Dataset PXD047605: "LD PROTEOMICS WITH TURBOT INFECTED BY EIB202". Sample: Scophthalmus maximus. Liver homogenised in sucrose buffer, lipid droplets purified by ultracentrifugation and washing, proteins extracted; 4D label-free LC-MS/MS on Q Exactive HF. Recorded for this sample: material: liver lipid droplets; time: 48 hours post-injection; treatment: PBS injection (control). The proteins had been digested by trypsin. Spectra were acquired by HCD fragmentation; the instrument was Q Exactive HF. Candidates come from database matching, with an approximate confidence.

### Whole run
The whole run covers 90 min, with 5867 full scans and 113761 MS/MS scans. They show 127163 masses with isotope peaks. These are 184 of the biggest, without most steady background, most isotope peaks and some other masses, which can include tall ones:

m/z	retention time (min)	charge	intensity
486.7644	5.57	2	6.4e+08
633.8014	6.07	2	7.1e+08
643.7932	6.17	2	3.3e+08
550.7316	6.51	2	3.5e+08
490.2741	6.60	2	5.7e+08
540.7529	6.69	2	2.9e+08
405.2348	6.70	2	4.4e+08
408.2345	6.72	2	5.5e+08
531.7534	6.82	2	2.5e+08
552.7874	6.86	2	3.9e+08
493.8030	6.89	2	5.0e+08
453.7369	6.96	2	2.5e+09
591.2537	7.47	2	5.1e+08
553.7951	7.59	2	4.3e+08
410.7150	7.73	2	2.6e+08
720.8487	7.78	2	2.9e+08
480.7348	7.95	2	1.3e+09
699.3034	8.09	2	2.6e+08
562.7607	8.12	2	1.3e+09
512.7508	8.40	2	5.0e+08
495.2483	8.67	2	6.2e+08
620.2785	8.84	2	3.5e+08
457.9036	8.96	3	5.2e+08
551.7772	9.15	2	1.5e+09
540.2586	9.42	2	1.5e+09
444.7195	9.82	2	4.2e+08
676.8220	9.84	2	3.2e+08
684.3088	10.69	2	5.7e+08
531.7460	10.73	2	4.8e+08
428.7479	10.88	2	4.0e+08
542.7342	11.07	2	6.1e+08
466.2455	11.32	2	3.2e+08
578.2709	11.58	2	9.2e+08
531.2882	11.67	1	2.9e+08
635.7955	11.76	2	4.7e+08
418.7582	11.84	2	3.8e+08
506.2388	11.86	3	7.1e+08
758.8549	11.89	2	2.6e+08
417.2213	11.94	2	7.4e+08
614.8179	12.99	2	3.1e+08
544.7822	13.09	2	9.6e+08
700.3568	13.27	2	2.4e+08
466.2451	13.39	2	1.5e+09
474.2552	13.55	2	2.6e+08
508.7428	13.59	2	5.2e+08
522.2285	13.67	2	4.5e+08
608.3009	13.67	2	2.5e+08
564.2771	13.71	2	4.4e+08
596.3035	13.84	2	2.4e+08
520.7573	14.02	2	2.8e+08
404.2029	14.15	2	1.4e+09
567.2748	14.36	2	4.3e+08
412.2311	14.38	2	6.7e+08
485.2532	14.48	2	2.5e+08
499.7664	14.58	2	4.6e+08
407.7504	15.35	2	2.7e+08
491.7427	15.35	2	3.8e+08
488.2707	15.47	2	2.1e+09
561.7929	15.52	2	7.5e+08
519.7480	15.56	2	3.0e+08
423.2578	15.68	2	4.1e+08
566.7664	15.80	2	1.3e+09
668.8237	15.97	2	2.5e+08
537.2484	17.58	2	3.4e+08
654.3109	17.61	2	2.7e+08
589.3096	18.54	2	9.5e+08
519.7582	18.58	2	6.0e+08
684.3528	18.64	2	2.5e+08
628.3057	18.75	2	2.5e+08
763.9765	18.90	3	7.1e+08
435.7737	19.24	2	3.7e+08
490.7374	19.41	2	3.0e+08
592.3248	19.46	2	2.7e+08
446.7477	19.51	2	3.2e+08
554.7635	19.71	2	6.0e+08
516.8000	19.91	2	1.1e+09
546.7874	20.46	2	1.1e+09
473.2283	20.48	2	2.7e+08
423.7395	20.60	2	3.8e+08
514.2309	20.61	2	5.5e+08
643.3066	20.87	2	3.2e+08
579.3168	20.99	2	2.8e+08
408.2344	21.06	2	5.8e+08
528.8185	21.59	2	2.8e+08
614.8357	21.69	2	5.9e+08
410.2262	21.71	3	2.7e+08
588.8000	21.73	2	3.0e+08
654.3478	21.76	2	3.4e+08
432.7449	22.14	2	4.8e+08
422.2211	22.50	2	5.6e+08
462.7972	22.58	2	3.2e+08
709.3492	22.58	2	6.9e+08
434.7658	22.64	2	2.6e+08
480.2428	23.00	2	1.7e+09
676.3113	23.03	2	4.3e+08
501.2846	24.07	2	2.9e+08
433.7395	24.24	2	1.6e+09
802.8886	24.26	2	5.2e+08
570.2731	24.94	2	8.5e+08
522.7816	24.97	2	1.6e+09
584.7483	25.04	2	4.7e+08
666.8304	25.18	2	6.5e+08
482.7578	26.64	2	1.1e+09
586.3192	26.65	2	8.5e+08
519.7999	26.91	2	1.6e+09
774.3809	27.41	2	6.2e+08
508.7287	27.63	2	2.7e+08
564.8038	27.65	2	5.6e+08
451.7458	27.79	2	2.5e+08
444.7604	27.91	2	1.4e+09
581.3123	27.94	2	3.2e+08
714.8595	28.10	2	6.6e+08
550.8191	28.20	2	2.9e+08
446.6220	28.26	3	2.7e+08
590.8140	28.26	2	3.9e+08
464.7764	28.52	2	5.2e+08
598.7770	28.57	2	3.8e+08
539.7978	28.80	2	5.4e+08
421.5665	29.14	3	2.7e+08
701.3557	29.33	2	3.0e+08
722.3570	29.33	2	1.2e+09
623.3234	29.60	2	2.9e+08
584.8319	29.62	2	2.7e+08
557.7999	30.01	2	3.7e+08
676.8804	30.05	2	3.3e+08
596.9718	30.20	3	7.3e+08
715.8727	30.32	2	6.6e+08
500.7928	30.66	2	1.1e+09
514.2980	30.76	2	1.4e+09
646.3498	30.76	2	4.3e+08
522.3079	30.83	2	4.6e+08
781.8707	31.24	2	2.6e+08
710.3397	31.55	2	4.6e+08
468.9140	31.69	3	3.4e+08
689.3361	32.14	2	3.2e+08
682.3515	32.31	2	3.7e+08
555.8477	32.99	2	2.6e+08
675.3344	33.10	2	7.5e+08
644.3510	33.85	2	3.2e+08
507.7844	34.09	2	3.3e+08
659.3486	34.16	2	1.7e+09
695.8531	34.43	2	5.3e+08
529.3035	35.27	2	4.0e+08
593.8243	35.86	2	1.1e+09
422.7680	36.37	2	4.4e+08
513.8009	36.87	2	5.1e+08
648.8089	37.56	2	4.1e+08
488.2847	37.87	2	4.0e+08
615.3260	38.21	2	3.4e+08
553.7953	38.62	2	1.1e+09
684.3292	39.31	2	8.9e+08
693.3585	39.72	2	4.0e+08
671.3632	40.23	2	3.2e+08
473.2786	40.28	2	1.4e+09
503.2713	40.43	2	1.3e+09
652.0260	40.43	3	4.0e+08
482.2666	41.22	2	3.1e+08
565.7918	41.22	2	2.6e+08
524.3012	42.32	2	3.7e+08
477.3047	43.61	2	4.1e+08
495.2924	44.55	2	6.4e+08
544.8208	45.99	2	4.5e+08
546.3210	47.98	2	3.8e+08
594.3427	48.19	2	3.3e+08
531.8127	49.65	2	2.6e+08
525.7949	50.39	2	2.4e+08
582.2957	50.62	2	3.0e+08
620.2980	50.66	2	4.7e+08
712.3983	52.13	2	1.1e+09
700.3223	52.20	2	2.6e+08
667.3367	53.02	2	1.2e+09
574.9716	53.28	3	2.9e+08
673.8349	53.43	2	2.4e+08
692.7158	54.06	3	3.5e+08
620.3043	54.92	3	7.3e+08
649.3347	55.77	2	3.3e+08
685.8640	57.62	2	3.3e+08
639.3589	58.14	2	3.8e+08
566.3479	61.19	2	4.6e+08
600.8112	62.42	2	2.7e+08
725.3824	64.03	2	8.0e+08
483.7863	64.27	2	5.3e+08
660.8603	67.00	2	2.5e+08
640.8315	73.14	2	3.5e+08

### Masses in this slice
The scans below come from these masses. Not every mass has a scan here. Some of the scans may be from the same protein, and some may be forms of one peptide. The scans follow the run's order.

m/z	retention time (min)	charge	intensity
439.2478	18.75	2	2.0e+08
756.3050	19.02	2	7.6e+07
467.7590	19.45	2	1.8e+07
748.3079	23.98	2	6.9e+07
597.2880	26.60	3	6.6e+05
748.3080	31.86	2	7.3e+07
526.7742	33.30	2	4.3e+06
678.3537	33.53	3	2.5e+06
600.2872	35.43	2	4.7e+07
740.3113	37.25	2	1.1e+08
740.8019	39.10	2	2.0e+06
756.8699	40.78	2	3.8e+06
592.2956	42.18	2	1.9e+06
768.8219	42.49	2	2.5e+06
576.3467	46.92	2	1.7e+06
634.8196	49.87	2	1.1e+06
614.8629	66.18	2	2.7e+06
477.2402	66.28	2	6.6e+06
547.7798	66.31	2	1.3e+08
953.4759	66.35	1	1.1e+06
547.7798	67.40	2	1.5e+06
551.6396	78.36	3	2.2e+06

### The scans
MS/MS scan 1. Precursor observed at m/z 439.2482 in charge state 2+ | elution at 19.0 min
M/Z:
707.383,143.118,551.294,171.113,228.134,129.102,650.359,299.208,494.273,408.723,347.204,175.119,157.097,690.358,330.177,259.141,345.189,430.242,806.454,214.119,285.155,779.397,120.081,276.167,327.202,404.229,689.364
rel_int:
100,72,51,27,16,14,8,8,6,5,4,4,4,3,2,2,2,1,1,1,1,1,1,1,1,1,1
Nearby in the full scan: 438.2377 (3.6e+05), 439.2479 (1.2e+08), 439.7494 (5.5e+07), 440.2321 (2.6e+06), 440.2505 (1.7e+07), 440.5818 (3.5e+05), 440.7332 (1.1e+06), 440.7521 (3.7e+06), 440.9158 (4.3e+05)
Best match: AVGVGFATR [99%]
From: Cellular retinoic acid-binding protein 1 (fabp4a, A0A6A4RXL0)
Peak assignments:
120.081 → Imm-F
129.102 → int. VG-CO
143.118 → a2
157.097 → int. VG
171.113 → b2
175.119 → y1
214.119 → int. GVG
228.134 → b3
259.141 → y2-NH3
276.167 → y2
299.208 → a4
327.202 → b4
330.177 → y3-NH3
345.189 → y7-H2O++
347.204 → y3
430.242 → precursor-H2O++
494.273 → y4
551.294 → y5
650.359 → y6
690.358 → y7-NH3
707.383 → y7
806.454 → y8

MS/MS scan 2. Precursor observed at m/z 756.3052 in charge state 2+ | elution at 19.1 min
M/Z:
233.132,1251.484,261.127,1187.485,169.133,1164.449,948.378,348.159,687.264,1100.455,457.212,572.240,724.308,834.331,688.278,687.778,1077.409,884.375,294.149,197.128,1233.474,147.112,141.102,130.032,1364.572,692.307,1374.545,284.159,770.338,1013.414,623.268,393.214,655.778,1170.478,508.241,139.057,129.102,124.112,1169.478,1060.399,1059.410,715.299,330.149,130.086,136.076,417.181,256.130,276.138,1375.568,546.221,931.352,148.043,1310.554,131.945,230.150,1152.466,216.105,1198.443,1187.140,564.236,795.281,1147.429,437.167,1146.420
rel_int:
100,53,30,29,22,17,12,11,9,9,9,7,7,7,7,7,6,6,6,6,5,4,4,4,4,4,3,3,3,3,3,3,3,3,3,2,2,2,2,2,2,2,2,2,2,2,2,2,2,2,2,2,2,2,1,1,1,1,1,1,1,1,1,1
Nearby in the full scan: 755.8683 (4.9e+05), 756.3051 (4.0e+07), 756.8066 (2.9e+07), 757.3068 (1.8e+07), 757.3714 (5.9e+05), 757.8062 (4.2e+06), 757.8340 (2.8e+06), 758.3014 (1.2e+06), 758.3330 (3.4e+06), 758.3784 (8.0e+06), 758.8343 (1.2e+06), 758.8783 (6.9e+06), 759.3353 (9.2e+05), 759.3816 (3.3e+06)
Best match: M(ox)ISSENFDDYM(ox)K [99%]
From: Cellular retinoic acid-binding protein 1 (fabp4a, A0A6A4RXL0)
Peak assignments:
129.102 → y1-H2O
130.086 → y1-NH3
136.076 → Imm-Y
147.112 → y1
197.128 → b2-CH4SO
230.150 → y2-CH4SO
233.132 → a2
261.127 → b2
276.138 → y2-H2O
284.159 → b3-CH4SO
294.149 → y2
330.149 → b3-H2O
348.159 → b3
393.214 → y3-CH4SO
417.181 → b4-H2O
457.212 → y3
508.241 → y4-CH4SO
546.221 → b5-H2O
564.236 → b5
572.240 → y4
623.268 → y5-CH4SO
687.264 → y5
724.308 → precursor-CH4SO++
770.338 → y6-CH4SO
834.331 → y6
884.375 → y7-CH4SO
931.352 → y7-NH3
948.378 → y7
1013.414 → y8-CH4SO
1059.410 → y8-H2O
1060.399 → y8-NH3
1077.409 → y8
1100.455 → y9-CH4SO
1147.429 → y9-NH3
1164.449 → y9
1187.485 → y10-CH4SO
1233.474 → y10-H2O
1251.484 → y10
1364.572 → y11

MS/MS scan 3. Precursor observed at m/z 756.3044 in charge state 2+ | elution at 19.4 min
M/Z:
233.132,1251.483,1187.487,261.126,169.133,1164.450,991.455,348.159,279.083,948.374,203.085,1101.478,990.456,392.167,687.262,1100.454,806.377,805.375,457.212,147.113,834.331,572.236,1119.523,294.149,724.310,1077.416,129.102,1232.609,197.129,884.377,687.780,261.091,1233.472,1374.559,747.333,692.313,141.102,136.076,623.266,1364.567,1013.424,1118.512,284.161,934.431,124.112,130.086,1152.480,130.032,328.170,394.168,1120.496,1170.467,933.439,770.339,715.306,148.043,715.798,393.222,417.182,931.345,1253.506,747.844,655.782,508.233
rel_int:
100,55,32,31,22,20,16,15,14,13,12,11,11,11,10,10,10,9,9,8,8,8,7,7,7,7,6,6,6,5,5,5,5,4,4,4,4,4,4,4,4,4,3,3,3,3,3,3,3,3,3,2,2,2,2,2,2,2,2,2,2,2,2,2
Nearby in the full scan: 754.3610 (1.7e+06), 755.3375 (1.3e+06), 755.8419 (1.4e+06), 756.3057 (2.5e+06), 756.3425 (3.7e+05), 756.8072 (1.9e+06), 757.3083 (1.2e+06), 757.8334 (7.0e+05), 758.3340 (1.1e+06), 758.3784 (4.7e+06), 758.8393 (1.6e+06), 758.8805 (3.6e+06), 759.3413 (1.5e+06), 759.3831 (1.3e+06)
The same precursor as scan 2 and at about the same time. Recurring here: that scan's y4, y5, y6, y7, y8, y9, y10 and y11.
Best match: M(ox)ISSENFDDYM(ox)K [99%]
From: Cellular retinoic acid-binding protein 1 (fabp4a, A0A6A4RXL0)
Peak assignments:
129.102 → y1-H2O
130.086 → y1-NH3
136.076 → Imm-Y
147.113 → y1
197.129 → b2-CH4SO
233.132 → a2
261.126 → b2
284.161 → b3-CH4SO
294.149 → y2
348.159 → b3
417.182 → b4-H2O
457.212 → y3
572.236 → y4
623.266 → y5-CH4SO
687.262 → y5
724.310 → precursor-CH4SO++
770.339 → y6-CH4SO
834.331 → y6
884.377 → y7-CH4SO
931.345 → y7-NH3
948.374 → y7
1013.424 → y8-CH4SO
1077.416 → y8
1100.454 → y9-CH4SO
1164.450 → y9
1187.487 → y10-CH4SO
1233.472 → y10-H2O
1251.483 → y10
1364.567 → y11

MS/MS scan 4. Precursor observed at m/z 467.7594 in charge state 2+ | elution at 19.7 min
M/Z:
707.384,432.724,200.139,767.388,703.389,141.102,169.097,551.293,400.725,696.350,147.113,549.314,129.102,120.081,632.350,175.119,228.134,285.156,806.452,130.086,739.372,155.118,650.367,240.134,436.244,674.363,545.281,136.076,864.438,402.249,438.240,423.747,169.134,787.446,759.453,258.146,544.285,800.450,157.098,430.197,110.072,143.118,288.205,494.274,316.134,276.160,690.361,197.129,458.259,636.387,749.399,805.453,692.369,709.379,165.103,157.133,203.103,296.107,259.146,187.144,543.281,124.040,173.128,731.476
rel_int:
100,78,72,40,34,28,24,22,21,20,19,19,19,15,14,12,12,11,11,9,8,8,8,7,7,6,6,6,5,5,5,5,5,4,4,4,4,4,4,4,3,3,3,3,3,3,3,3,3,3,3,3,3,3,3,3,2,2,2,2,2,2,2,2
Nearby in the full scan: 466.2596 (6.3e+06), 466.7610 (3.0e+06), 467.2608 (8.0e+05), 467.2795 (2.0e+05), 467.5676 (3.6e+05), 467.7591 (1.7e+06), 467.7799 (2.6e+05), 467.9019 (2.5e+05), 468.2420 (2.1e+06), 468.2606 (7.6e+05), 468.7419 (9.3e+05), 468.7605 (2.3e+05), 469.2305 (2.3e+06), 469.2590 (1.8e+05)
Compared with scan 1, this peptide measures about 57.02 Da heavier. The peaks in common include that scan's y1, y4, y5, y6, y7 and y8. Moved by the same mass: scan 1's b2 to 228.134, b3 to 285.156.
Best match: (cam)-AVGVGFATR [85%]
From: Cellular retinoic acid-binding protein 1 (fabp4a, A0A6A4RXL0)
Peak assignments:
120.081 → Imm-F
175.119 → y1
200.139 → a2
228.134 → b2
285.156 → b3
494.274 → y4
551.293 → y5
632.350 → y6-H2O
650.367 → y6
690.361 → y7-NH3
707.384 → y7
806.452 → y8

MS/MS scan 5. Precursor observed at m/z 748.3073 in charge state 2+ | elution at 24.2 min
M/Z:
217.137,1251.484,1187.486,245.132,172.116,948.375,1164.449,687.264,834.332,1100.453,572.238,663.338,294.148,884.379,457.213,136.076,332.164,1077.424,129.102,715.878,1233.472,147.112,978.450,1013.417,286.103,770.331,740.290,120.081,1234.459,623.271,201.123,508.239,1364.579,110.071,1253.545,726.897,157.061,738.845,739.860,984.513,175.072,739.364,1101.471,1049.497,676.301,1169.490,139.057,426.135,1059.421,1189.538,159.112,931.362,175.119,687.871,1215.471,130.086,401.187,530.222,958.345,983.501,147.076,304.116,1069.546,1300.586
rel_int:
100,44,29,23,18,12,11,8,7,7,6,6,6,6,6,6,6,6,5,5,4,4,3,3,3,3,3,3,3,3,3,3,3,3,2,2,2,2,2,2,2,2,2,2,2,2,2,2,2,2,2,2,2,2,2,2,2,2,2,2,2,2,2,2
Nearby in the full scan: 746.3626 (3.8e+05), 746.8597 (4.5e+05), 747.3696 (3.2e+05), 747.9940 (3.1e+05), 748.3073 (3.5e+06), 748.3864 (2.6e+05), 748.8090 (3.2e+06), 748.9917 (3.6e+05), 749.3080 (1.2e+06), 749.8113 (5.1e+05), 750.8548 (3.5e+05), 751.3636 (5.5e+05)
Against scan 3, this peptide measures about 15.99 Da lighter. Recurring here: scan 3's y4, y5, y6, y7, y8, y9, y10 and y11. Moved by the same mass: scan 3's b2 to 245.132, b3 to 332.164.
Best match: MISSENFDDYM(ox)K [99%]
From: Cellular retinoic acid-binding protein 1 (fabp4a, A0A6A4RXL0)
Peak assignments:
120.081 → Imm-F
129.102 → y1-H2O
130.086 → y1-NH3
136.076 → Imm-Y
147.076 → int. SS-CO
147.112 → y1
157.061 → int. SS-H2O
175.072 → int. SS
201.123 → int. IS
217.137 → a2
245.132 → b2
286.103 → int. SSE-H2O
294.148 → y2
304.116 → int. SSE
332.164 → b3
401.187 → b4-H2O
426.135 → int. DYM(ox)
457.213 → y3
508.239 → y4-CH4SO
530.222 → b5-H2O
572.238 → y4
623.271 → y5-CH4SO
687.264 → y5
770.331 → y6-CH4SO
834.332 → y6
884.379 → y7-CH4SO
931.362 → y7-NH3
948.375 → y7
1013.417 → y8-CH4SO
1059.421 → y8-H2O
1077.424 → y8
1100.453 → y9-CH4SO
1164.449 → y9
1187.486 → y10-CH4SO
1233.472 → y10-H2O
1234.459 → y10-NH3
1251.484 → y10
1364.579 → y11

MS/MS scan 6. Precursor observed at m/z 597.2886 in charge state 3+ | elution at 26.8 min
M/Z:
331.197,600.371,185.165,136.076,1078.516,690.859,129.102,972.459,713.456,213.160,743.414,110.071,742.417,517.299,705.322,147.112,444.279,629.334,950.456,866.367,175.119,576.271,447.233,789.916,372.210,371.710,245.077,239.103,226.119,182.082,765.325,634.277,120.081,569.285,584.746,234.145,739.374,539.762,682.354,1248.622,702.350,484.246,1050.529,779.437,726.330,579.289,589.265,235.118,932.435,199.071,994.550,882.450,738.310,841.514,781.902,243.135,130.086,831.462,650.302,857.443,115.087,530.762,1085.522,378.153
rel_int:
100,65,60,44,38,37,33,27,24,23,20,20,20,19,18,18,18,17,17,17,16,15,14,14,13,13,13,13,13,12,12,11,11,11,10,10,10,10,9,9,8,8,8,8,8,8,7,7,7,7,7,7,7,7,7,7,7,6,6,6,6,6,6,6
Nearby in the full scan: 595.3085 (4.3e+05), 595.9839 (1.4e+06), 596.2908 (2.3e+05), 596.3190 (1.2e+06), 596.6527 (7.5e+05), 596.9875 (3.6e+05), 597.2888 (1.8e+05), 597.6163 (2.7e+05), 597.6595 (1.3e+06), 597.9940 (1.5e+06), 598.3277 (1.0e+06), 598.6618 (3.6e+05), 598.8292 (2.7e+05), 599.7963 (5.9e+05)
Best match: TRLEELDDLEEGSQR [90%]
From: VPS35 endosomal protein-sorting factor-like (vps35l, A0A8D3CEG4)
Peak assignments:
175.119 → y1
371.710 → b6++
447.233 → y4
576.271 → y5
629.334 → b5
705.322 → y6
742.417 → b6
857.443 → b7
972.459 → b8
Looks chimeric with: LVTPHGESEQIGVIPSK [z=3] - y1 147.112, b2 213.160, y2 234.145, y3 331.197, y6 600.371, y7 713.456, y8 841.514, b9 950.456, b10 1078.516, b12 1248.622

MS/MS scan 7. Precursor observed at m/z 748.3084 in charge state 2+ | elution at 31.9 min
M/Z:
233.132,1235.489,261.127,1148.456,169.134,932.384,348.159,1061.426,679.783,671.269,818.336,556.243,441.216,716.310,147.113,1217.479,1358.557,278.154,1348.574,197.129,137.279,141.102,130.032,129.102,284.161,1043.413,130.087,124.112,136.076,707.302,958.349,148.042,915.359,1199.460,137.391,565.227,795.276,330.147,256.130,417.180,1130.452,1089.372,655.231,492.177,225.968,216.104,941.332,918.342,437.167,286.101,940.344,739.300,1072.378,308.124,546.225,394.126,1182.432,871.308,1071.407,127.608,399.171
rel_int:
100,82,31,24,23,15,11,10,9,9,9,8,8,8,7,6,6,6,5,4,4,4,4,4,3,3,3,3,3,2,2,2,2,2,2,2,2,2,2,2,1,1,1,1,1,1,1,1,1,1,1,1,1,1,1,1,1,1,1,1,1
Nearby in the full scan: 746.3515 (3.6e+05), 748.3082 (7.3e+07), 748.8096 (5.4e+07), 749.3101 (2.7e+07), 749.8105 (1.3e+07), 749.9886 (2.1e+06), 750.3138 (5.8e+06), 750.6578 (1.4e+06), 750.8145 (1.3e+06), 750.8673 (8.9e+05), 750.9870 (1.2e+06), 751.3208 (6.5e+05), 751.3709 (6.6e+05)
Relative to scan 3, this peptide measures about 15.99 Da lighter. Recurring here: scan 3's b2, b3 and y1. Shifted by that mass: scan 3's y2 to 278.154, y3 to 441.216, y4 to 556.243, y5 to 671.269, y6 to 818.336.
Best match: M(ox)ISSENFDDYMK [99%]
From: Cellular retinoic acid-binding protein 1 (fabp4a, A0A6A4RXL0)
Peak assignments:
129.102 → y1-H2O
130.087 → y1-NH3
136.076 → Imm-Y
147.113 → y1
197.129 → b2-CH4SO
233.132 → a2
261.127 → b2
278.154 → y2
284.161 → b3-CH4SO
330.147 → b3-H2O
348.159 → b3
394.126 → int. DDY
417.180 → b4-H2O
441.216 → y3
546.225 → b5-H2O
556.243 → y4
671.269 → y5
716.310 → precursor-CH4SO++
739.300 → precursor-H2O++
818.336 → y6
915.359 → y7-NH3
932.384 → y7
1043.413 → y8-H2O
1061.426 → y8
1130.452 → y9-H2O
1148.456 → y9
1217.479 → y10-H2O
1235.489 → y10
1348.574 → y11

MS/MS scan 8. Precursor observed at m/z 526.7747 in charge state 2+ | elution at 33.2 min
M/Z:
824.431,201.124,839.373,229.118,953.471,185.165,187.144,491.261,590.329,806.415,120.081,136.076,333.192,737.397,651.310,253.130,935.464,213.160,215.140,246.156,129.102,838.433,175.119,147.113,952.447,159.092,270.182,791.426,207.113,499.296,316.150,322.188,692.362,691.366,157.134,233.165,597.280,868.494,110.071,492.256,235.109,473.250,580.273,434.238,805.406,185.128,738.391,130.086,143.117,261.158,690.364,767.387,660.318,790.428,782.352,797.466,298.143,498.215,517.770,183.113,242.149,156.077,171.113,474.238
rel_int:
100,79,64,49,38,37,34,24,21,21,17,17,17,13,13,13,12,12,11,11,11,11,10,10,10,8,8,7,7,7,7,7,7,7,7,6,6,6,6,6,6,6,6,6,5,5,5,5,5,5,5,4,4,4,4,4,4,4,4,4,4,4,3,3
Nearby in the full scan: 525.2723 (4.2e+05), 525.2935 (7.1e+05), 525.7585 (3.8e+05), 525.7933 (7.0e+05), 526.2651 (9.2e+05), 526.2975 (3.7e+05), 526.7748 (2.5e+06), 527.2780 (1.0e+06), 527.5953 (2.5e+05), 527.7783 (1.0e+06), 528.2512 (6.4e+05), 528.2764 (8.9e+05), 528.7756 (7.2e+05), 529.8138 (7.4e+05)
Best match: VESFVGTWK [99%]
From: Cellular retinoic acid-binding protein 1 (fabp4a, A0A6A4RXL0)
Peak assignments:
120.081 → Imm-F
129.102 → y1-H2O
130.086 → y1-NH3
147.113 → y1
159.092 → Imm-W
201.124 → a2
207.113 → int. SF-CO
229.118 → b2
235.109 → int. SF
298.143 → b3-H2O
316.150 → b3
333.192 → y2
434.238 → y3
473.250 → y4-H2O
474.238 → y4-NH3
491.261 → y4
517.770 → precursor-H2O++
590.329 → y5
737.397 → y6
806.415 → y7-H2O
824.431 → y7
935.464 → y8-H2O
953.471 → y8

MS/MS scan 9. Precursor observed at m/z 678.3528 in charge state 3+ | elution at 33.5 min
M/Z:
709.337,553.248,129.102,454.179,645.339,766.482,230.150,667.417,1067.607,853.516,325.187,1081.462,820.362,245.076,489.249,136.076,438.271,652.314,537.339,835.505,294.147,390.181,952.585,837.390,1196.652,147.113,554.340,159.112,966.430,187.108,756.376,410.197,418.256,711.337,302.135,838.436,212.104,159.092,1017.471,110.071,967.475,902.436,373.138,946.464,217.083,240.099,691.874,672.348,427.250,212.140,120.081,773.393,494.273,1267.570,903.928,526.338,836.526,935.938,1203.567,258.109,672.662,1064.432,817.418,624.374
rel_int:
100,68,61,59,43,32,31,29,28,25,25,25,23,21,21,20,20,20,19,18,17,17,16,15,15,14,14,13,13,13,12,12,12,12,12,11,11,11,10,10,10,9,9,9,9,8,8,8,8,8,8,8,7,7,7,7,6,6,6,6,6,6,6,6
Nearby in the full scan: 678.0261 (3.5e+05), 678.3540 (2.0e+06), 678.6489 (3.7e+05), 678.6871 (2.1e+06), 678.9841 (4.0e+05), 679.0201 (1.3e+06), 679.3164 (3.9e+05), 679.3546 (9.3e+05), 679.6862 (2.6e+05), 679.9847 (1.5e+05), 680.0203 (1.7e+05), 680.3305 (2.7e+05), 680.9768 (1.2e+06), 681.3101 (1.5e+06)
Best match: TKPNLIVSVDEQGVVC(cam)M(ox)K [99%]
From: Cellular retinoic acid-binding protein 1 (fabp4a, A0A6A4RXL0)
Peak assignments:
129.102 → y1-H2O
147.113 → y1
159.112 → int. VS-CO
187.108 → int. VS
212.104 → int. PN
212.140 → b2-H2O
217.083 → int. DE-CO
230.150 → b2
240.099 → int. EQ-H2O
245.076 → int. DE
258.109 → int. EQ
294.147 → y2
302.135 → int. SVD
325.187 → int. PNL
373.138 → int. DEQ
390.181 → y3-CH4SO
418.256 → b8-H2O++
438.271 → int. PNLI
454.179 → y3
489.249 → y4-CH4SO
537.339 → int. PNLIV
553.248 → y4
624.374 → int. PNLIVS
645.339 → y6-CH4SO
652.314 → y5
667.417 → b6
672.348 → precursor-H2O+++
709.337 → y6
766.482 → b7
773.393 → y7-CH4SO
820.362 → y7-NH3
835.505 → b8-H2O
837.390 → y7
853.516 → b8
902.436 → y8-CH4SO
952.585 → b9
966.430 → y8
1017.471 → y9-CH4SO
1064.432 → y9-NH3
1067.607 → b10
1081.462 → y9
1196.652 → b11
1203.567 → y11-CH4SO
1267.570 → y11

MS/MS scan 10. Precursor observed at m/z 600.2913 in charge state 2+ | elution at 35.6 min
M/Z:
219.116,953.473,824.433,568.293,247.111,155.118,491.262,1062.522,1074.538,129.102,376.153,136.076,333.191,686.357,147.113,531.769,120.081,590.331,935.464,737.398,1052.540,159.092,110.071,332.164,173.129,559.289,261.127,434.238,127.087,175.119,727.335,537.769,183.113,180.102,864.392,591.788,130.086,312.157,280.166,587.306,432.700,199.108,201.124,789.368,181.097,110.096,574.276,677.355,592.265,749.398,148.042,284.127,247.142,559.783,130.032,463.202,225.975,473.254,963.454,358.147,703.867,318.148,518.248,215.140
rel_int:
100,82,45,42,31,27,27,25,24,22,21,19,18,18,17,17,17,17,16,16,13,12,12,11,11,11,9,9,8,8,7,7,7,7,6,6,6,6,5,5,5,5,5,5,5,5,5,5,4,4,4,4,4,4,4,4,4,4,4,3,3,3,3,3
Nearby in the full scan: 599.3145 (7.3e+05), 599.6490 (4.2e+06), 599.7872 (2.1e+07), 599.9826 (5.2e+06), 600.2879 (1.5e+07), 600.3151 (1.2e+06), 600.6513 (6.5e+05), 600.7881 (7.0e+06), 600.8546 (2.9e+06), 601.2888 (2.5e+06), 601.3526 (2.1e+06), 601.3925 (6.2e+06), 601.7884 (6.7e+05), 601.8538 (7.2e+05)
Compared with scan 8, the neutral mass is about 147.03 Da heavier. Shared peaks include that scan's y1, y2, y3, y4, y5, y6, y7 and y8. Shifted by that mass: scan 8's b2 to 376.153 (b3 here).
Best match: M(ox)VESFVGTWK [99%]
From: Cellular retinoic acid-binding protein 1 (fabp4a, A0A6A4RXL0)
Peak assignments:
120.081 → Imm-F
129.102 → y1-H2O
130.086 → y1-NH3
147.113 → y1
159.092 → Imm-W
183.113 → b2-CH4SO
219.116 → a2
247.111 → b2
247.142 → int. FV
312.157 → b3-CH4SO
333.191 → y2
358.147 → b3-H2O
376.153 → b3
434.238 → y3
473.254 → y4-H2O
491.262 → y4
568.293 → precursor-CH4SO++
590.331 → y5
591.788 → precursor-NH3++
737.398 → y6
824.433 → y7
935.464 → y8-H2O
953.473 → y8
1052.540 → y9

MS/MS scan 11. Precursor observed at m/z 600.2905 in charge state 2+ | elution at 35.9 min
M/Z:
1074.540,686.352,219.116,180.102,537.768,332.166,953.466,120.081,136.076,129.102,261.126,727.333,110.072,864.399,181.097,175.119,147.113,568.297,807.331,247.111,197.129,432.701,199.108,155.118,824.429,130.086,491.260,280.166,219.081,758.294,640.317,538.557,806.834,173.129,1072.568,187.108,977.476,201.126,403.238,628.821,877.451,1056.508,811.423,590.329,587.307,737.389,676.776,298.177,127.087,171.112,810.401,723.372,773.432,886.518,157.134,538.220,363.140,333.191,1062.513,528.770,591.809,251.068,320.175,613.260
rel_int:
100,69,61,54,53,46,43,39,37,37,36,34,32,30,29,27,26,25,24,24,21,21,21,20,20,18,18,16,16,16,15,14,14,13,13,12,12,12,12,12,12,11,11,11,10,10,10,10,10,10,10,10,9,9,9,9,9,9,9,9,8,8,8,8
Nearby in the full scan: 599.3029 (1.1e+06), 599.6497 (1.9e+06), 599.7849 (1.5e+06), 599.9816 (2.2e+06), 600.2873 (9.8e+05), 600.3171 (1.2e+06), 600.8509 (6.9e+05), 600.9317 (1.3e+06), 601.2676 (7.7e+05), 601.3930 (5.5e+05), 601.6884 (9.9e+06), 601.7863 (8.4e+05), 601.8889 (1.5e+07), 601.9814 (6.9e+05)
The same precursor as scan 10 and at about the same time. Shared peaks include that scan's b2, y1, y2, y4, y5, y6, y7 and y8.
Best match: M(ox)VESFVGTWK [99%]
From: Cellular retinoic acid-binding protein 1 (fabp4a, A0A6A4RXL0)
Peak assignments:
120.081 → Imm-F
129.102 → y1-H2O
130.086 → y1-NH3
147.113 → y1
219.116 → a2
247.111 → b2
333.191 → y2
491.260 → y4
590.329 → y5
737.389 → y6
824.429 → y7
953.466 → y8

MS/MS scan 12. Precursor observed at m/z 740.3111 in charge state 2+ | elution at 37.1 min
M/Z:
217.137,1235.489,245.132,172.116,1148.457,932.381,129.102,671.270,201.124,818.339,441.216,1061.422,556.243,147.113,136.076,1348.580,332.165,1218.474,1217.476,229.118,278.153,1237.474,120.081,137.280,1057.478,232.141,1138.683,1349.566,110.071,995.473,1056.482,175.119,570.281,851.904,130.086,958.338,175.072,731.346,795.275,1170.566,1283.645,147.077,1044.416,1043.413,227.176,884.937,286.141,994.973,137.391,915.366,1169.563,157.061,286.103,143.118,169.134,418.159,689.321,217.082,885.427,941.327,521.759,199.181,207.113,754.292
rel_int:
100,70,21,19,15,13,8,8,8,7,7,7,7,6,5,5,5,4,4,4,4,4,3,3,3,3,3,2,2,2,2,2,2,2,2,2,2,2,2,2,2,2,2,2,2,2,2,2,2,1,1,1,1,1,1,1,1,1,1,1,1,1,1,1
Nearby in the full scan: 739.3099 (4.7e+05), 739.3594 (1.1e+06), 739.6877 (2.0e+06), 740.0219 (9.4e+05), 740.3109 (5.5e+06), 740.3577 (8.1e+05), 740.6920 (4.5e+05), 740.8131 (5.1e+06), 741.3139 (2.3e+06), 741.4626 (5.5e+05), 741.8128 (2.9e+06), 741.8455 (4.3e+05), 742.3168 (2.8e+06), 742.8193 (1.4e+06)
Compared with scan 5, the neutral mass is about 15.99 Da lighter. Recurring here: that scan's b2, b3 and y1. Moved by the same mass: scan 5's y2 to 278.153, y3 to 441.216, y4 to 556.243, y5 to 671.270, y6 to 818.339.
Best match: MISSENFDDYMK [99%]
From: Cellular retinoic acid-binding protein 1 (fabp4a, A0A6A4RXL0)
Peak assignments:
120.081 → Imm-F
129.102 → y1-H2O
130.086 → y1-NH3
136.076 → Imm-Y
147.077 → int. SS-CO
147.113 → y1
157.061 → int. SS-H2O
175.072 → int. SS
201.124 → int. IS
217.082 → int. SE
217.137 → a2
245.132 → b2
278.153 → y2
332.165 → b3
418.159 → int. SSEN
441.216 → y3
556.243 → y4
671.270 → y5
818.339 → y6
932.381 → y7
1043.413 → y8-H2O
1044.416 → y8-H2O M+1
1061.422 → y8
1148.457 → y9
1217.476 → y10-H2O
1218.474 → y10-H2O M+1
1235.489 → y10
1348.580 → y11

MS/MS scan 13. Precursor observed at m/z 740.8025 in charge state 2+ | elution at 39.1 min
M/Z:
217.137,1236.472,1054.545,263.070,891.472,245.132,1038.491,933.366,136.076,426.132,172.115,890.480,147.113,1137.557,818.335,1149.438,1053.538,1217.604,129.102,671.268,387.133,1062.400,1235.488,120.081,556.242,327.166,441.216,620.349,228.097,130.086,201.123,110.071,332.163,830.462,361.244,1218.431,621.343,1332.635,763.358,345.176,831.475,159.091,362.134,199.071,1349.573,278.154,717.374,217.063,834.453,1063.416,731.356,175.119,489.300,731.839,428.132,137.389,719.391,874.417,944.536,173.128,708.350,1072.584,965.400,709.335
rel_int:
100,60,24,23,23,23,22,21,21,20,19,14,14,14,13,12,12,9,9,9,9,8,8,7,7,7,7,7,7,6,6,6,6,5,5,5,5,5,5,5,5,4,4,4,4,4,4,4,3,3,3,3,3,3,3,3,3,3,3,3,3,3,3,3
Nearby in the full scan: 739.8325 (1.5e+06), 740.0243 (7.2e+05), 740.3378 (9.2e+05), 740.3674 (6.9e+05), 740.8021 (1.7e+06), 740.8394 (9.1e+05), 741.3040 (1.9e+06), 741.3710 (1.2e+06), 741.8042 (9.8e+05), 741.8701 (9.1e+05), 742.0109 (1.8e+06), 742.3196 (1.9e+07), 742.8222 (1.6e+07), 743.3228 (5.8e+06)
Relative to scan 12, the neutral mass is about 0.98 Da heavier. The peaks in common include scan 12's b2, b3, y1, y2, y3, y4, y5 and y6. Moved by the same mass: scan 12's y7 to 933.366, y8 to 1062.400, y9 to 1149.438, y10 to 1236.472, y11 to 1349.573.
Best match: MISSEN(deam)FDDYMK [99%]
From: Cellular retinoic acid-binding protein 1 (fabp4a, A0A6A4RXL0)
Peak assignments:
120.081 → Imm-F
129.102 → y1-H2O
130.086 → y1-NH3
136.076 → Imm-Y
147.113 → y1
173.128 → int. IS-CO
201.123 → int. IS
217.137 → a2
245.132 → b2
278.154 → y2
332.163 → b3
441.216 → y3
556.242 → y4
671.268 → y5
818.335 → y6
933.366 → y7
1062.400 → y8
1149.438 → y9
1236.472 → y10
1349.573 → y11

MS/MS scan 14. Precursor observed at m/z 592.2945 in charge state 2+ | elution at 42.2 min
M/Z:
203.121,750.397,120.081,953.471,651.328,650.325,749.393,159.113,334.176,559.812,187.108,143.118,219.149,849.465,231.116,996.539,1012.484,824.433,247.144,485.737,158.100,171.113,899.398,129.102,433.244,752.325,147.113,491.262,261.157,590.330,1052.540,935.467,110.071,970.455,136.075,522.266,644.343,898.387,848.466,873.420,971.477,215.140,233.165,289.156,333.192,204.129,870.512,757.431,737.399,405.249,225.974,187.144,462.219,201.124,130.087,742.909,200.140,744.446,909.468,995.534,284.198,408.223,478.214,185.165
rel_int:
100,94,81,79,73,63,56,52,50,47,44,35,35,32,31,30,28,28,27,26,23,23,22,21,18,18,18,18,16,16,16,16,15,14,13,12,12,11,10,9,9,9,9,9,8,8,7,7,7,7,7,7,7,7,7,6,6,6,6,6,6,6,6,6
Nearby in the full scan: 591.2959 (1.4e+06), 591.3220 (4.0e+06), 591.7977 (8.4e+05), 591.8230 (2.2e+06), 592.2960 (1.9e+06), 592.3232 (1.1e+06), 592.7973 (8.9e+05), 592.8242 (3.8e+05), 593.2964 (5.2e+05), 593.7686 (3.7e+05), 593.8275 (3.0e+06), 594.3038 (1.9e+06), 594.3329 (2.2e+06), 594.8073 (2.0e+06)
Compared with scan 11, this peptide measures about 15.99 Da lighter. Shared peaks include scan 11's y1, y2, y4, y5, y6, y7 and y8. Shifted by that mass: scan 11's b2 to 231.116.
Best match: MVESFVGTWK [99%]
From: Cellular retinoic acid-binding protein 1 (fabp4a, A0A6A4RXL0)
Peak assignments:
120.081 → Imm-F
129.102 → y1-H2O
130.087 → y1-NH3
147.113 → y1
203.121 → a2
231.116 → b2
333.192 → y2
334.176 → int. SFV
491.262 → y4
590.330 → y5
737.399 → y6
824.433 → y7
935.467 → y8-H2O
953.471 → y8
1052.540 → y9

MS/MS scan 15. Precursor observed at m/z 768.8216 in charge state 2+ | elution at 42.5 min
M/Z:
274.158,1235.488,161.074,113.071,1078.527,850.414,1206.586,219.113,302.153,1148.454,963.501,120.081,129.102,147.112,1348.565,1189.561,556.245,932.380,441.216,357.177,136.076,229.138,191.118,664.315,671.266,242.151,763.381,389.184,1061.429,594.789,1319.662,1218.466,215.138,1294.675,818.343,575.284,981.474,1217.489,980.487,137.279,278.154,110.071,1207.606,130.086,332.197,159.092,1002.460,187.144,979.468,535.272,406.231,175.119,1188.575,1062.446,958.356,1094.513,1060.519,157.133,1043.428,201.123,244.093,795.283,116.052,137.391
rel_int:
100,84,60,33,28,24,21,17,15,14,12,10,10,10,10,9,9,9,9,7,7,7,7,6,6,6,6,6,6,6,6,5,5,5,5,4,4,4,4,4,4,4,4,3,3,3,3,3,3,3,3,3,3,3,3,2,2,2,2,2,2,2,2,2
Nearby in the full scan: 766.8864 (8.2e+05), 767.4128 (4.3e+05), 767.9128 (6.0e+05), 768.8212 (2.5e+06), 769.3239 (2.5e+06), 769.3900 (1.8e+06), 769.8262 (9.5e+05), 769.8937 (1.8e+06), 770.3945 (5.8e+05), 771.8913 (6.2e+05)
Compared with scan 12, the neutral mass is about 57.02 Da heavier. Shared peaks include scan 12's y4, y5, y6, y7, y8, y9, y10 and y11. Moved by the same mass: that scan's b2 to 302.153, b3 to 389.184.
Best match: (cam)-MISSENFDDYMK [75%]; else M(cam)ISSENFDDYMK [10%]
The doubt is over which residue is modified.
From: Cellular retinoic acid-binding protein 1 (fabp4a, A0A6A4RXL0)
Peak assignments, assuming the first:
120.081 → Imm-F
129.102 → y1-H2O
130.086 → y1-NH3
136.076 → Imm-Y
147.112 → y1
161.074 → a1
201.123 → int. IS
244.093 → int. EN
274.158 → a2
278.154 → y2
302.153 → b2
389.184 → b3
441.216 → y3
556.245 → y4
671.266 → y5
818.343 → y6
932.380 → y7
1043.428 → y8-H2O
1061.429 → y8
1148.454 → y9
1217.489 → y10-H2O
1218.466 → y10-NH3
1235.488 → y10
1348.565 → y11

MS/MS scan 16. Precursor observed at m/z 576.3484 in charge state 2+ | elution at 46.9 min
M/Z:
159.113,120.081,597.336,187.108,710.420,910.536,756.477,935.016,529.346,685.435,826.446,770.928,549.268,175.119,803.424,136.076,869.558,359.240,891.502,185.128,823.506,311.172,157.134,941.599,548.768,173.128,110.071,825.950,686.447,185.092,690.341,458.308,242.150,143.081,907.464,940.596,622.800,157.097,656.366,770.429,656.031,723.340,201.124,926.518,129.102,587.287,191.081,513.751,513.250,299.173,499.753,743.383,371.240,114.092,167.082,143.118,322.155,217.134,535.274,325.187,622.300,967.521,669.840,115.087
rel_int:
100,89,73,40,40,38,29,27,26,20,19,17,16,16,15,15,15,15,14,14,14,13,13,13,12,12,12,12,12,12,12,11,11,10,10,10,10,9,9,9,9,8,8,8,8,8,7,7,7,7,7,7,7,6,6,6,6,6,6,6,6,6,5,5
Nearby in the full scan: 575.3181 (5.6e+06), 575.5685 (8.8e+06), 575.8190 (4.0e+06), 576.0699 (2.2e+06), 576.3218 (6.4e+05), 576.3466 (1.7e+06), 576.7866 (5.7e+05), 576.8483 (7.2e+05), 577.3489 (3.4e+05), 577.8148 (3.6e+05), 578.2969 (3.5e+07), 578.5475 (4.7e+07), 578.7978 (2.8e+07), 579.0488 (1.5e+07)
Best match: AAVSILPEVPR [90%]
From: VPS35 endosomal protein-sorting factor-like (vps35l, A0A8D3CEG4)
Peak assignments:
115.087 → a2
143.081 → b2
175.119 → y1
242.150 → b3
299.173 → y5++
311.172 → b4-H2O
371.240 → y3
597.336 → y5
710.420 → y6
823.506 → y7
910.536 → y8

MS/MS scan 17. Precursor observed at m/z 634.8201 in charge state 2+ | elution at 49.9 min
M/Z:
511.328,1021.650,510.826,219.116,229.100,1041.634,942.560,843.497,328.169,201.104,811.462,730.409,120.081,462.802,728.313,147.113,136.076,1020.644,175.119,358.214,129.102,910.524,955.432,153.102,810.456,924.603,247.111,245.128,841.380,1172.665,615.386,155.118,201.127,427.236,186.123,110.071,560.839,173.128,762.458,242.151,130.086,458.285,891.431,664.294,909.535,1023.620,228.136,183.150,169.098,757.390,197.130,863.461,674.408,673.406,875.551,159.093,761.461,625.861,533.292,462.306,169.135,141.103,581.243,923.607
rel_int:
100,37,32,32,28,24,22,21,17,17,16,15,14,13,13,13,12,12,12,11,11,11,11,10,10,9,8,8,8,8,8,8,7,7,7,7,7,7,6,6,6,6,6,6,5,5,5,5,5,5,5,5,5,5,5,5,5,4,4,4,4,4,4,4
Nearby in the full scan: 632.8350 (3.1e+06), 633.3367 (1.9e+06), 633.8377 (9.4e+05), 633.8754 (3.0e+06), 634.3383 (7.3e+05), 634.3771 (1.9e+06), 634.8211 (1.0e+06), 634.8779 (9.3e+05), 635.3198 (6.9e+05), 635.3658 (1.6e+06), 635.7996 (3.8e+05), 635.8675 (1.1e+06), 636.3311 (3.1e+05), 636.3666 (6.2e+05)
Best match: LSINLFM(ox)GSDR [90%]
From: VPS35 endosomal protein-sorting factor-like (vps35l, A0A8D3CEG4)
Peak assignments:
120.081 → Imm-F
173.128 → a2
175.119 → y1
201.127 → b2
581.243 → y5
728.313 → y6
841.380 → y7
955.432 → y8

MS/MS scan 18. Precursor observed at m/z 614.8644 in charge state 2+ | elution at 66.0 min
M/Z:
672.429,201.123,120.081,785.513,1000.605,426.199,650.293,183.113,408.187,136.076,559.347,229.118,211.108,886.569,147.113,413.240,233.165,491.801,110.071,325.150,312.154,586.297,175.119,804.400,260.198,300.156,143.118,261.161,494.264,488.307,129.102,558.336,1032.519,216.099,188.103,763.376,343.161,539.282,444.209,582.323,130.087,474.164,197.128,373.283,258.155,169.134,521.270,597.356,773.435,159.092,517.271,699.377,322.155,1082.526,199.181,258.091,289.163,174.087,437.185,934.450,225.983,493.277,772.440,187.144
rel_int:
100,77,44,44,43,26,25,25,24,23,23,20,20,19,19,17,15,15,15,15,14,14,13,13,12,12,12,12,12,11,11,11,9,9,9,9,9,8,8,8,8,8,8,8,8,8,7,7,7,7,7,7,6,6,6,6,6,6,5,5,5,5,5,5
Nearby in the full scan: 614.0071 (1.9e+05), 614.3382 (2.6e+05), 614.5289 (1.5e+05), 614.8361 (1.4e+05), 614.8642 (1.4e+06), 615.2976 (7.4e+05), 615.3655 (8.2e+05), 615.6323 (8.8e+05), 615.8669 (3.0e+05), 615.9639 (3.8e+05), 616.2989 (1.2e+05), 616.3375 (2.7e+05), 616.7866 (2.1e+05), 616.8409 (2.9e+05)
Best match: EVNTILADIIK [99%]
From: VPS35 endosomal protein-sorting factor-like (vps35l, A0A8D3CEG4)
Peak assignments:
129.102 → y1-H2O
130.087 → y1-NH3
147.113 → y1
188.103 → int. NT-CO
201.123 → a2
211.108 → b2-H2O
216.099 → int. NT
229.118 → b2
260.198 → y2
300.156 → int. LAD
325.150 → b3-H2O
343.161 → b3
373.283 → y3
413.240 → int. ILAD
426.199 → b4-H2O
444.209 → b4
488.307 → y4
491.801 → y9-H2O++
539.282 → b5-H2O
559.347 → y5
672.429 → y6
785.513 → y7
886.569 → y8
1000.605 → y9

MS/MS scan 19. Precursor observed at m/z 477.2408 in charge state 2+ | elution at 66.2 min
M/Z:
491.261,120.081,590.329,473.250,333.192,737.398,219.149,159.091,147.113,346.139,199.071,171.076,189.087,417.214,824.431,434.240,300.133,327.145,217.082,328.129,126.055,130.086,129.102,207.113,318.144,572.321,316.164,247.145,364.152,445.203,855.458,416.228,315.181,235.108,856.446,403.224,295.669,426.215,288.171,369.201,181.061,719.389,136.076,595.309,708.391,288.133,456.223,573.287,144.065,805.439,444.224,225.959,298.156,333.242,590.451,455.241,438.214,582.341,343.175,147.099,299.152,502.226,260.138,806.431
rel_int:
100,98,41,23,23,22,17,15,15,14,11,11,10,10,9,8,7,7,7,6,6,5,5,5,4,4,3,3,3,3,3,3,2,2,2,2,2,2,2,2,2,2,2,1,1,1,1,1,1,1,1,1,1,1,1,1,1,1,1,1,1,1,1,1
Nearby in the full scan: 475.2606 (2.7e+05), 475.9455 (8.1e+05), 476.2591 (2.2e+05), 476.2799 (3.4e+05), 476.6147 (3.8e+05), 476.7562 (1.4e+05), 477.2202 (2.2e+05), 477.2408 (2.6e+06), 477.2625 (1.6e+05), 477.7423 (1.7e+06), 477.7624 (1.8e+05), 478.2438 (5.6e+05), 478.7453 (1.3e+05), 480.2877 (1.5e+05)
Relative to scan 8, this peptide measures about 99.07 Da lighter. The peaks in common include that scan's y1, y2, y3, y4, y5, y6 and y7. Shifted by that mass: scan 8's b3 to 217.082 (b2 here).
Best match: ESFVGTWK [99%]
From: Cellular retinoic acid-binding protein 1 (fabp4a, A0A6A4RXL0)
Peak assignments:
120.081 → Imm-F
129.102 → y1-H2O
130.086 → y1-NH3
147.113 → y1
159.091 → Imm-W
189.087 → a2
199.071 → b2-H2O
207.113 → int. SF-CO
217.082 → b2
219.149 → int. FV-CO
235.108 → int. SF
247.145 → int. FV
260.138 → int. TW-CO
288.133 → int. TW
295.669 → y5++
315.181 → y2-H2O
316.164 → y2-NH3
333.192 → y2
346.139 → b3-H2O
364.152 → b3
369.201 → y6++
416.228 → y3-H2O
417.214 → y3-NH3
434.240 → y3
444.224 → int. VGTW
445.203 → b4-H2O
473.250 → y4-H2O
491.261 → y4
502.226 → b5-H2O
572.321 → y5-H2O
590.329 → y5
719.389 → y6-H2O
737.398 → y6
824.431 → y7

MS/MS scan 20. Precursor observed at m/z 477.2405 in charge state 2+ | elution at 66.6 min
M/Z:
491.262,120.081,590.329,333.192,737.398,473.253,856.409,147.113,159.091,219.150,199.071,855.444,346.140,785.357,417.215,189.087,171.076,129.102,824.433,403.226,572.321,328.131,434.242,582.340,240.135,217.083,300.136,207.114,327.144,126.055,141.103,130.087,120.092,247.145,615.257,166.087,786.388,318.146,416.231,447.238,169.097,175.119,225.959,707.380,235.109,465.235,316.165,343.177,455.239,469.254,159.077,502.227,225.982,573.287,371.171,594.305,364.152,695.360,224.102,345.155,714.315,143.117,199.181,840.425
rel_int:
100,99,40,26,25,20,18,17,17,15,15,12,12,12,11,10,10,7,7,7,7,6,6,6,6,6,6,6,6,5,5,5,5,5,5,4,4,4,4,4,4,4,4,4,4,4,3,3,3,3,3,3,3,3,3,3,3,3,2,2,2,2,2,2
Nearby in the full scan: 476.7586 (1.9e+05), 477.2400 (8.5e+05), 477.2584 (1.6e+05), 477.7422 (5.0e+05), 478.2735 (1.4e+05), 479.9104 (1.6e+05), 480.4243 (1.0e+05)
The same precursor as scan 19 and at about the same time. The peaks in common include scan 19's b3, y1, y2, y3, y4, y5, y6 and y7.
Best match: ESFVGTWK [99%]
From: Cellular retinoic acid-binding protein 1 (fabp4a, A0A6A4RXL0)
Peak assignments:
120.081 → Imm-F
129.102 → y1-H2O
130.087 → y1-NH3
147.113 → y1
159.077 → int. GT
159.091 → Imm-W
189.087 → a2
199.071 → b2-H2O
207.114 → int. SF-CO
217.083 → b2
219.150 → int. FV-CO
235.109 → int. SF
247.145 → int. FV
316.165 → y2-NH3
327.144 → int. GTW-H2O
333.192 → y2
345.155 → int. GTW
346.140 → b3-H2O
364.152 → b3
416.231 → y3-H2O
417.215 → y3-NH3
434.242 → y3
473.253 → y4-H2O
491.262 → y4
502.227 → b5-H2O
572.321 → y5-H2O
590.329 → y5
737.398 → y6
824.433 → y7

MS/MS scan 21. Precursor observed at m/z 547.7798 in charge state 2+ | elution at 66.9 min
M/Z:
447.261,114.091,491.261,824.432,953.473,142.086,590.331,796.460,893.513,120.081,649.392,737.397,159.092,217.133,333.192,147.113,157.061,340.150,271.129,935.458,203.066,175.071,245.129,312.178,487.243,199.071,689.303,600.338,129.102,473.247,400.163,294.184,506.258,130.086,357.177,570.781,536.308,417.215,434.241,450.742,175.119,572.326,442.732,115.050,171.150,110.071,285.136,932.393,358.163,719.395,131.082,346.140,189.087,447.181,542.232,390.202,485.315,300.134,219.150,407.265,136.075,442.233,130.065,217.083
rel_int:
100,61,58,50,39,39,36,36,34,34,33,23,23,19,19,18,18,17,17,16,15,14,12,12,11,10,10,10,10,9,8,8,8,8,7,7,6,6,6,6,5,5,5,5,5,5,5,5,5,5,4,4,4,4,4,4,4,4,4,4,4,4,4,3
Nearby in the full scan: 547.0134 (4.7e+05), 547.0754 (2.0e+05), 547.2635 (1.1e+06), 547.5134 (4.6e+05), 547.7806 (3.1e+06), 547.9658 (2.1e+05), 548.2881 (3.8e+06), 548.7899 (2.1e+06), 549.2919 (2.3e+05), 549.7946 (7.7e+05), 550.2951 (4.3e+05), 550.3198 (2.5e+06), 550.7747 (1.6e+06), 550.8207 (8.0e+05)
Against scan 8, the neutral mass is about 42.01 Da heavier. The peaks in common include that scan's y1, y2, y3, y4, y5, y6, y7 and y8. Shifted by that mass: scan 8's b2 to 271.129, b3 to 358.163.
Best match: (ac)-VESFVGTWK [99%]
From: Cellular retinoic acid-binding protein 1 (fabp4a, A0A6A4RXL0)
Peak assignments:
114.091 → a1
120.081 → Imm-F
129.102 → y1-H2O
130.086 → y1-NH3
142.086 → b1
147.113 → y1
159.092 → Imm-W
189.087 → int. ES-CO
199.071 → int. ES-H2O
217.083 → int. ES
271.129 → b2
333.192 → y2
340.150 → b3-H2O
358.163 → b3
417.215 → y3-NH3
434.241 → y3
473.247 → y4-H2O
491.261 → y4
590.331 → y5
737.397 → y6
824.432 → y7
935.458 → y8-H2O
953.473 → y8
Looks chimeric with: SDPFLEIFK [z=2] - b2 203.066, y2 294.184, y3 407.265, y4 536.308, y5 649.392, y6 796.460, y7 893.513

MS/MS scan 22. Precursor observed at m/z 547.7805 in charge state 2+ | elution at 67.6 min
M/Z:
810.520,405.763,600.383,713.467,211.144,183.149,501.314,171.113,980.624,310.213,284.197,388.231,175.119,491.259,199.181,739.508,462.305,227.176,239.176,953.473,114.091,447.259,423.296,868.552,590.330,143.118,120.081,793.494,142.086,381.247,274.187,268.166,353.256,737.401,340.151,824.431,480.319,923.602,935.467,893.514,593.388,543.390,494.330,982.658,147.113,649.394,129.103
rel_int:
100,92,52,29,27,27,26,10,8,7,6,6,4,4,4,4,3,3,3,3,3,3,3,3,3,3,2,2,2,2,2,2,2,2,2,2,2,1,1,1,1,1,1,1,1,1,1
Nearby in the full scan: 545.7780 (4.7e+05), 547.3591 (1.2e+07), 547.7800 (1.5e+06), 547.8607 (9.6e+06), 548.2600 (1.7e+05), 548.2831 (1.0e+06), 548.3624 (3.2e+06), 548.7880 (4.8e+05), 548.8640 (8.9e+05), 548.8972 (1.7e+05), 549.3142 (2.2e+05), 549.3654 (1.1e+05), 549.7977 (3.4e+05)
The same precursor as scan 21. Shared peaks include that scan's b1, y1, y4, y5, y6, y7 and y8.
Best match: (ac)-VESFVGTWK [90%]
From: Cellular retinoic acid-binding protein 1 (fabp4a, A0A6A4RXL0)
Peak assignments:
114.091 → a1
120.081 → Imm-F
129.103 → y1-H2O
142.086 → b1
147.113 → y1
340.151 → b3-H2O
491.259 → y4
590.330 → y5
737.401 → y6
824.431 → y7
935.467 → y8-H2O
953.473 → y8
Looks chimeric with: LGLPLVLNVR [z=2] - b2 171.113, y1 175.119, y2 274.187, b3 284.197, b4 381.247, y3 388.231, b5 494.330, y4 501.314, y5 600.383, y6 713.467, y7 810.520, y8 923.602, y9 980.624

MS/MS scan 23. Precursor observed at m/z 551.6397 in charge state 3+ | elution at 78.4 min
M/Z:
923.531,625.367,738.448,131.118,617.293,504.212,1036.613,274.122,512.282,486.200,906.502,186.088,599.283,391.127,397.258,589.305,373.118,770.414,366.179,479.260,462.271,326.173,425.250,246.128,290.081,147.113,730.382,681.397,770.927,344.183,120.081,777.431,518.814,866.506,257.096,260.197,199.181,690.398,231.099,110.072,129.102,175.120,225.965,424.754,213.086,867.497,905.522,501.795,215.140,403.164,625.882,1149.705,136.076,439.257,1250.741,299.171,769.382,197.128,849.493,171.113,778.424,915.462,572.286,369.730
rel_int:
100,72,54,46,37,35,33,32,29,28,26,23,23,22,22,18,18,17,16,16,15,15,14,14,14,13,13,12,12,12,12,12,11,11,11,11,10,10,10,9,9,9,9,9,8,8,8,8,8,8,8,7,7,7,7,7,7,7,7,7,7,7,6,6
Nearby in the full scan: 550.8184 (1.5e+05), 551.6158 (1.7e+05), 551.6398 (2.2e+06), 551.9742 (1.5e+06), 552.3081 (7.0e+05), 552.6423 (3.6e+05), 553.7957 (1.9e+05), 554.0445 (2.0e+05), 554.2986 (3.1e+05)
Best match: LC(cam)ETLIGQILDHLK [99%]
From: VPS35 endosomal protein-sorting factor-like (vps35l, A0A8D3CEG4)
Peak assignments:
110.072 → Imm-H
129.102 → y1-H2O
147.113 → y1
171.113 → int. IG
186.088 → int. GQ
197.128 → int. TL-H2O
213.086 → int. ET-H2O
215.140 → int. TL
231.099 → int. ET
246.128 → a2
260.197 → y2
274.122 → b2
290.081 → int. C(cam)E
299.171 → int. IGQ
326.173 → int. ETL-H2O
344.183 → int. ETL
366.179 → int. LDH
369.730 → y6++
373.118 → int. C(cam)ET-H2O
391.127 → int. C(cam)ET
397.258 → y3
403.164 → b3
424.754 → y7-H2O++
425.250 → y7-NH3++
462.271 → y8++
479.260 → int. ILDH
486.200 → b4-H2O
504.212 → b4
512.282 → y4
518.814 → y9++
589.305 → a5
599.283 → b5-H2O
617.293 → b5
625.367 → y5
625.882 → y11++
681.397 → y12-H2O++
690.398 → y12++
730.382 → b6
738.448 → y6
769.382 → b7-H2O
770.414 → y13++
849.493 → y7-NH3
866.506 → y7
905.522 → y8-H2O
906.502 → y8-NH3
915.462 → b8
923.531 → y8
1036.613 → y9
1149.705 → y10
1250.741 → y11

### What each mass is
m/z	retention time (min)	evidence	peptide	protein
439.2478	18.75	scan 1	AVGVGFATR	fabp4a
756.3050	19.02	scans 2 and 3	M(ox)ISSENFDDYM(ox)K	fabp4a
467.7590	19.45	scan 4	(cam)-AVGVGFATR	fabp4a
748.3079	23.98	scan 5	MISSENFDDYM(ox)K	fabp4a
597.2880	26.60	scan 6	TRLEELDDLEEGSQR	vps35l
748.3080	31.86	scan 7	M(ox)ISSENFDDYMK	fabp4a
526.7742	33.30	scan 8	VESFVGTWK	fabp4a
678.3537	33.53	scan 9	TKPNLIVSVDEQGVVC(cam)M(ox)K	fabp4a
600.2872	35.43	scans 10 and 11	M(ox)VESFVGTWK	fabp4a
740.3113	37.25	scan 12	MISSENFDDYMK	fabp4a
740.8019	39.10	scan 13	MISSEN(deam)FDDYMK	fabp4a
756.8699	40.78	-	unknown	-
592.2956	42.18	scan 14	MVESFVGTWK	fabp4a
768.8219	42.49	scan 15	(cam)-MISSENFDDYMK (site uncertain)	fabp4a
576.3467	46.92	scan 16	AAVSILPEVPR	vps35l
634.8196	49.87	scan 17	LSINLFM(ox)GSDR	vps35l
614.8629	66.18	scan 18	EVNTILADIIK	vps35l
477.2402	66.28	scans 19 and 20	ESFVGTWK	fabp4a
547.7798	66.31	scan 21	(ac)-VESFVGTWK	fabp4a
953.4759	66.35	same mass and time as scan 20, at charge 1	ESFVGTWK	fabp4a
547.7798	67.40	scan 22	(ac)-VESFVGTWK	fabp4a
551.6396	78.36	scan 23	LC(cam)ETLIGQILDHLK	vps35l

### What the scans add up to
- Scans 1, 2, 3, 4, 5, 7, 8, 9, 10, 11, 12, 13, 14, 15, 19, 20, 21 and 22: 6 peptides of Cellular retinoic acid-binding protein 1 (fabp4a, A0A6A4RXL0). These scans cover residues 1-31 and 37-54 of its 134 residues.
- Scans 6, 16, 17, 18 and 23: 5 peptides of VPS35 endosomal protein-sorting factor-like (vps35l, A0A8D3CEG4). These scans cover residues 164-174, 191-205, 557-567, 783-793 and 899-912 of its 999 residues.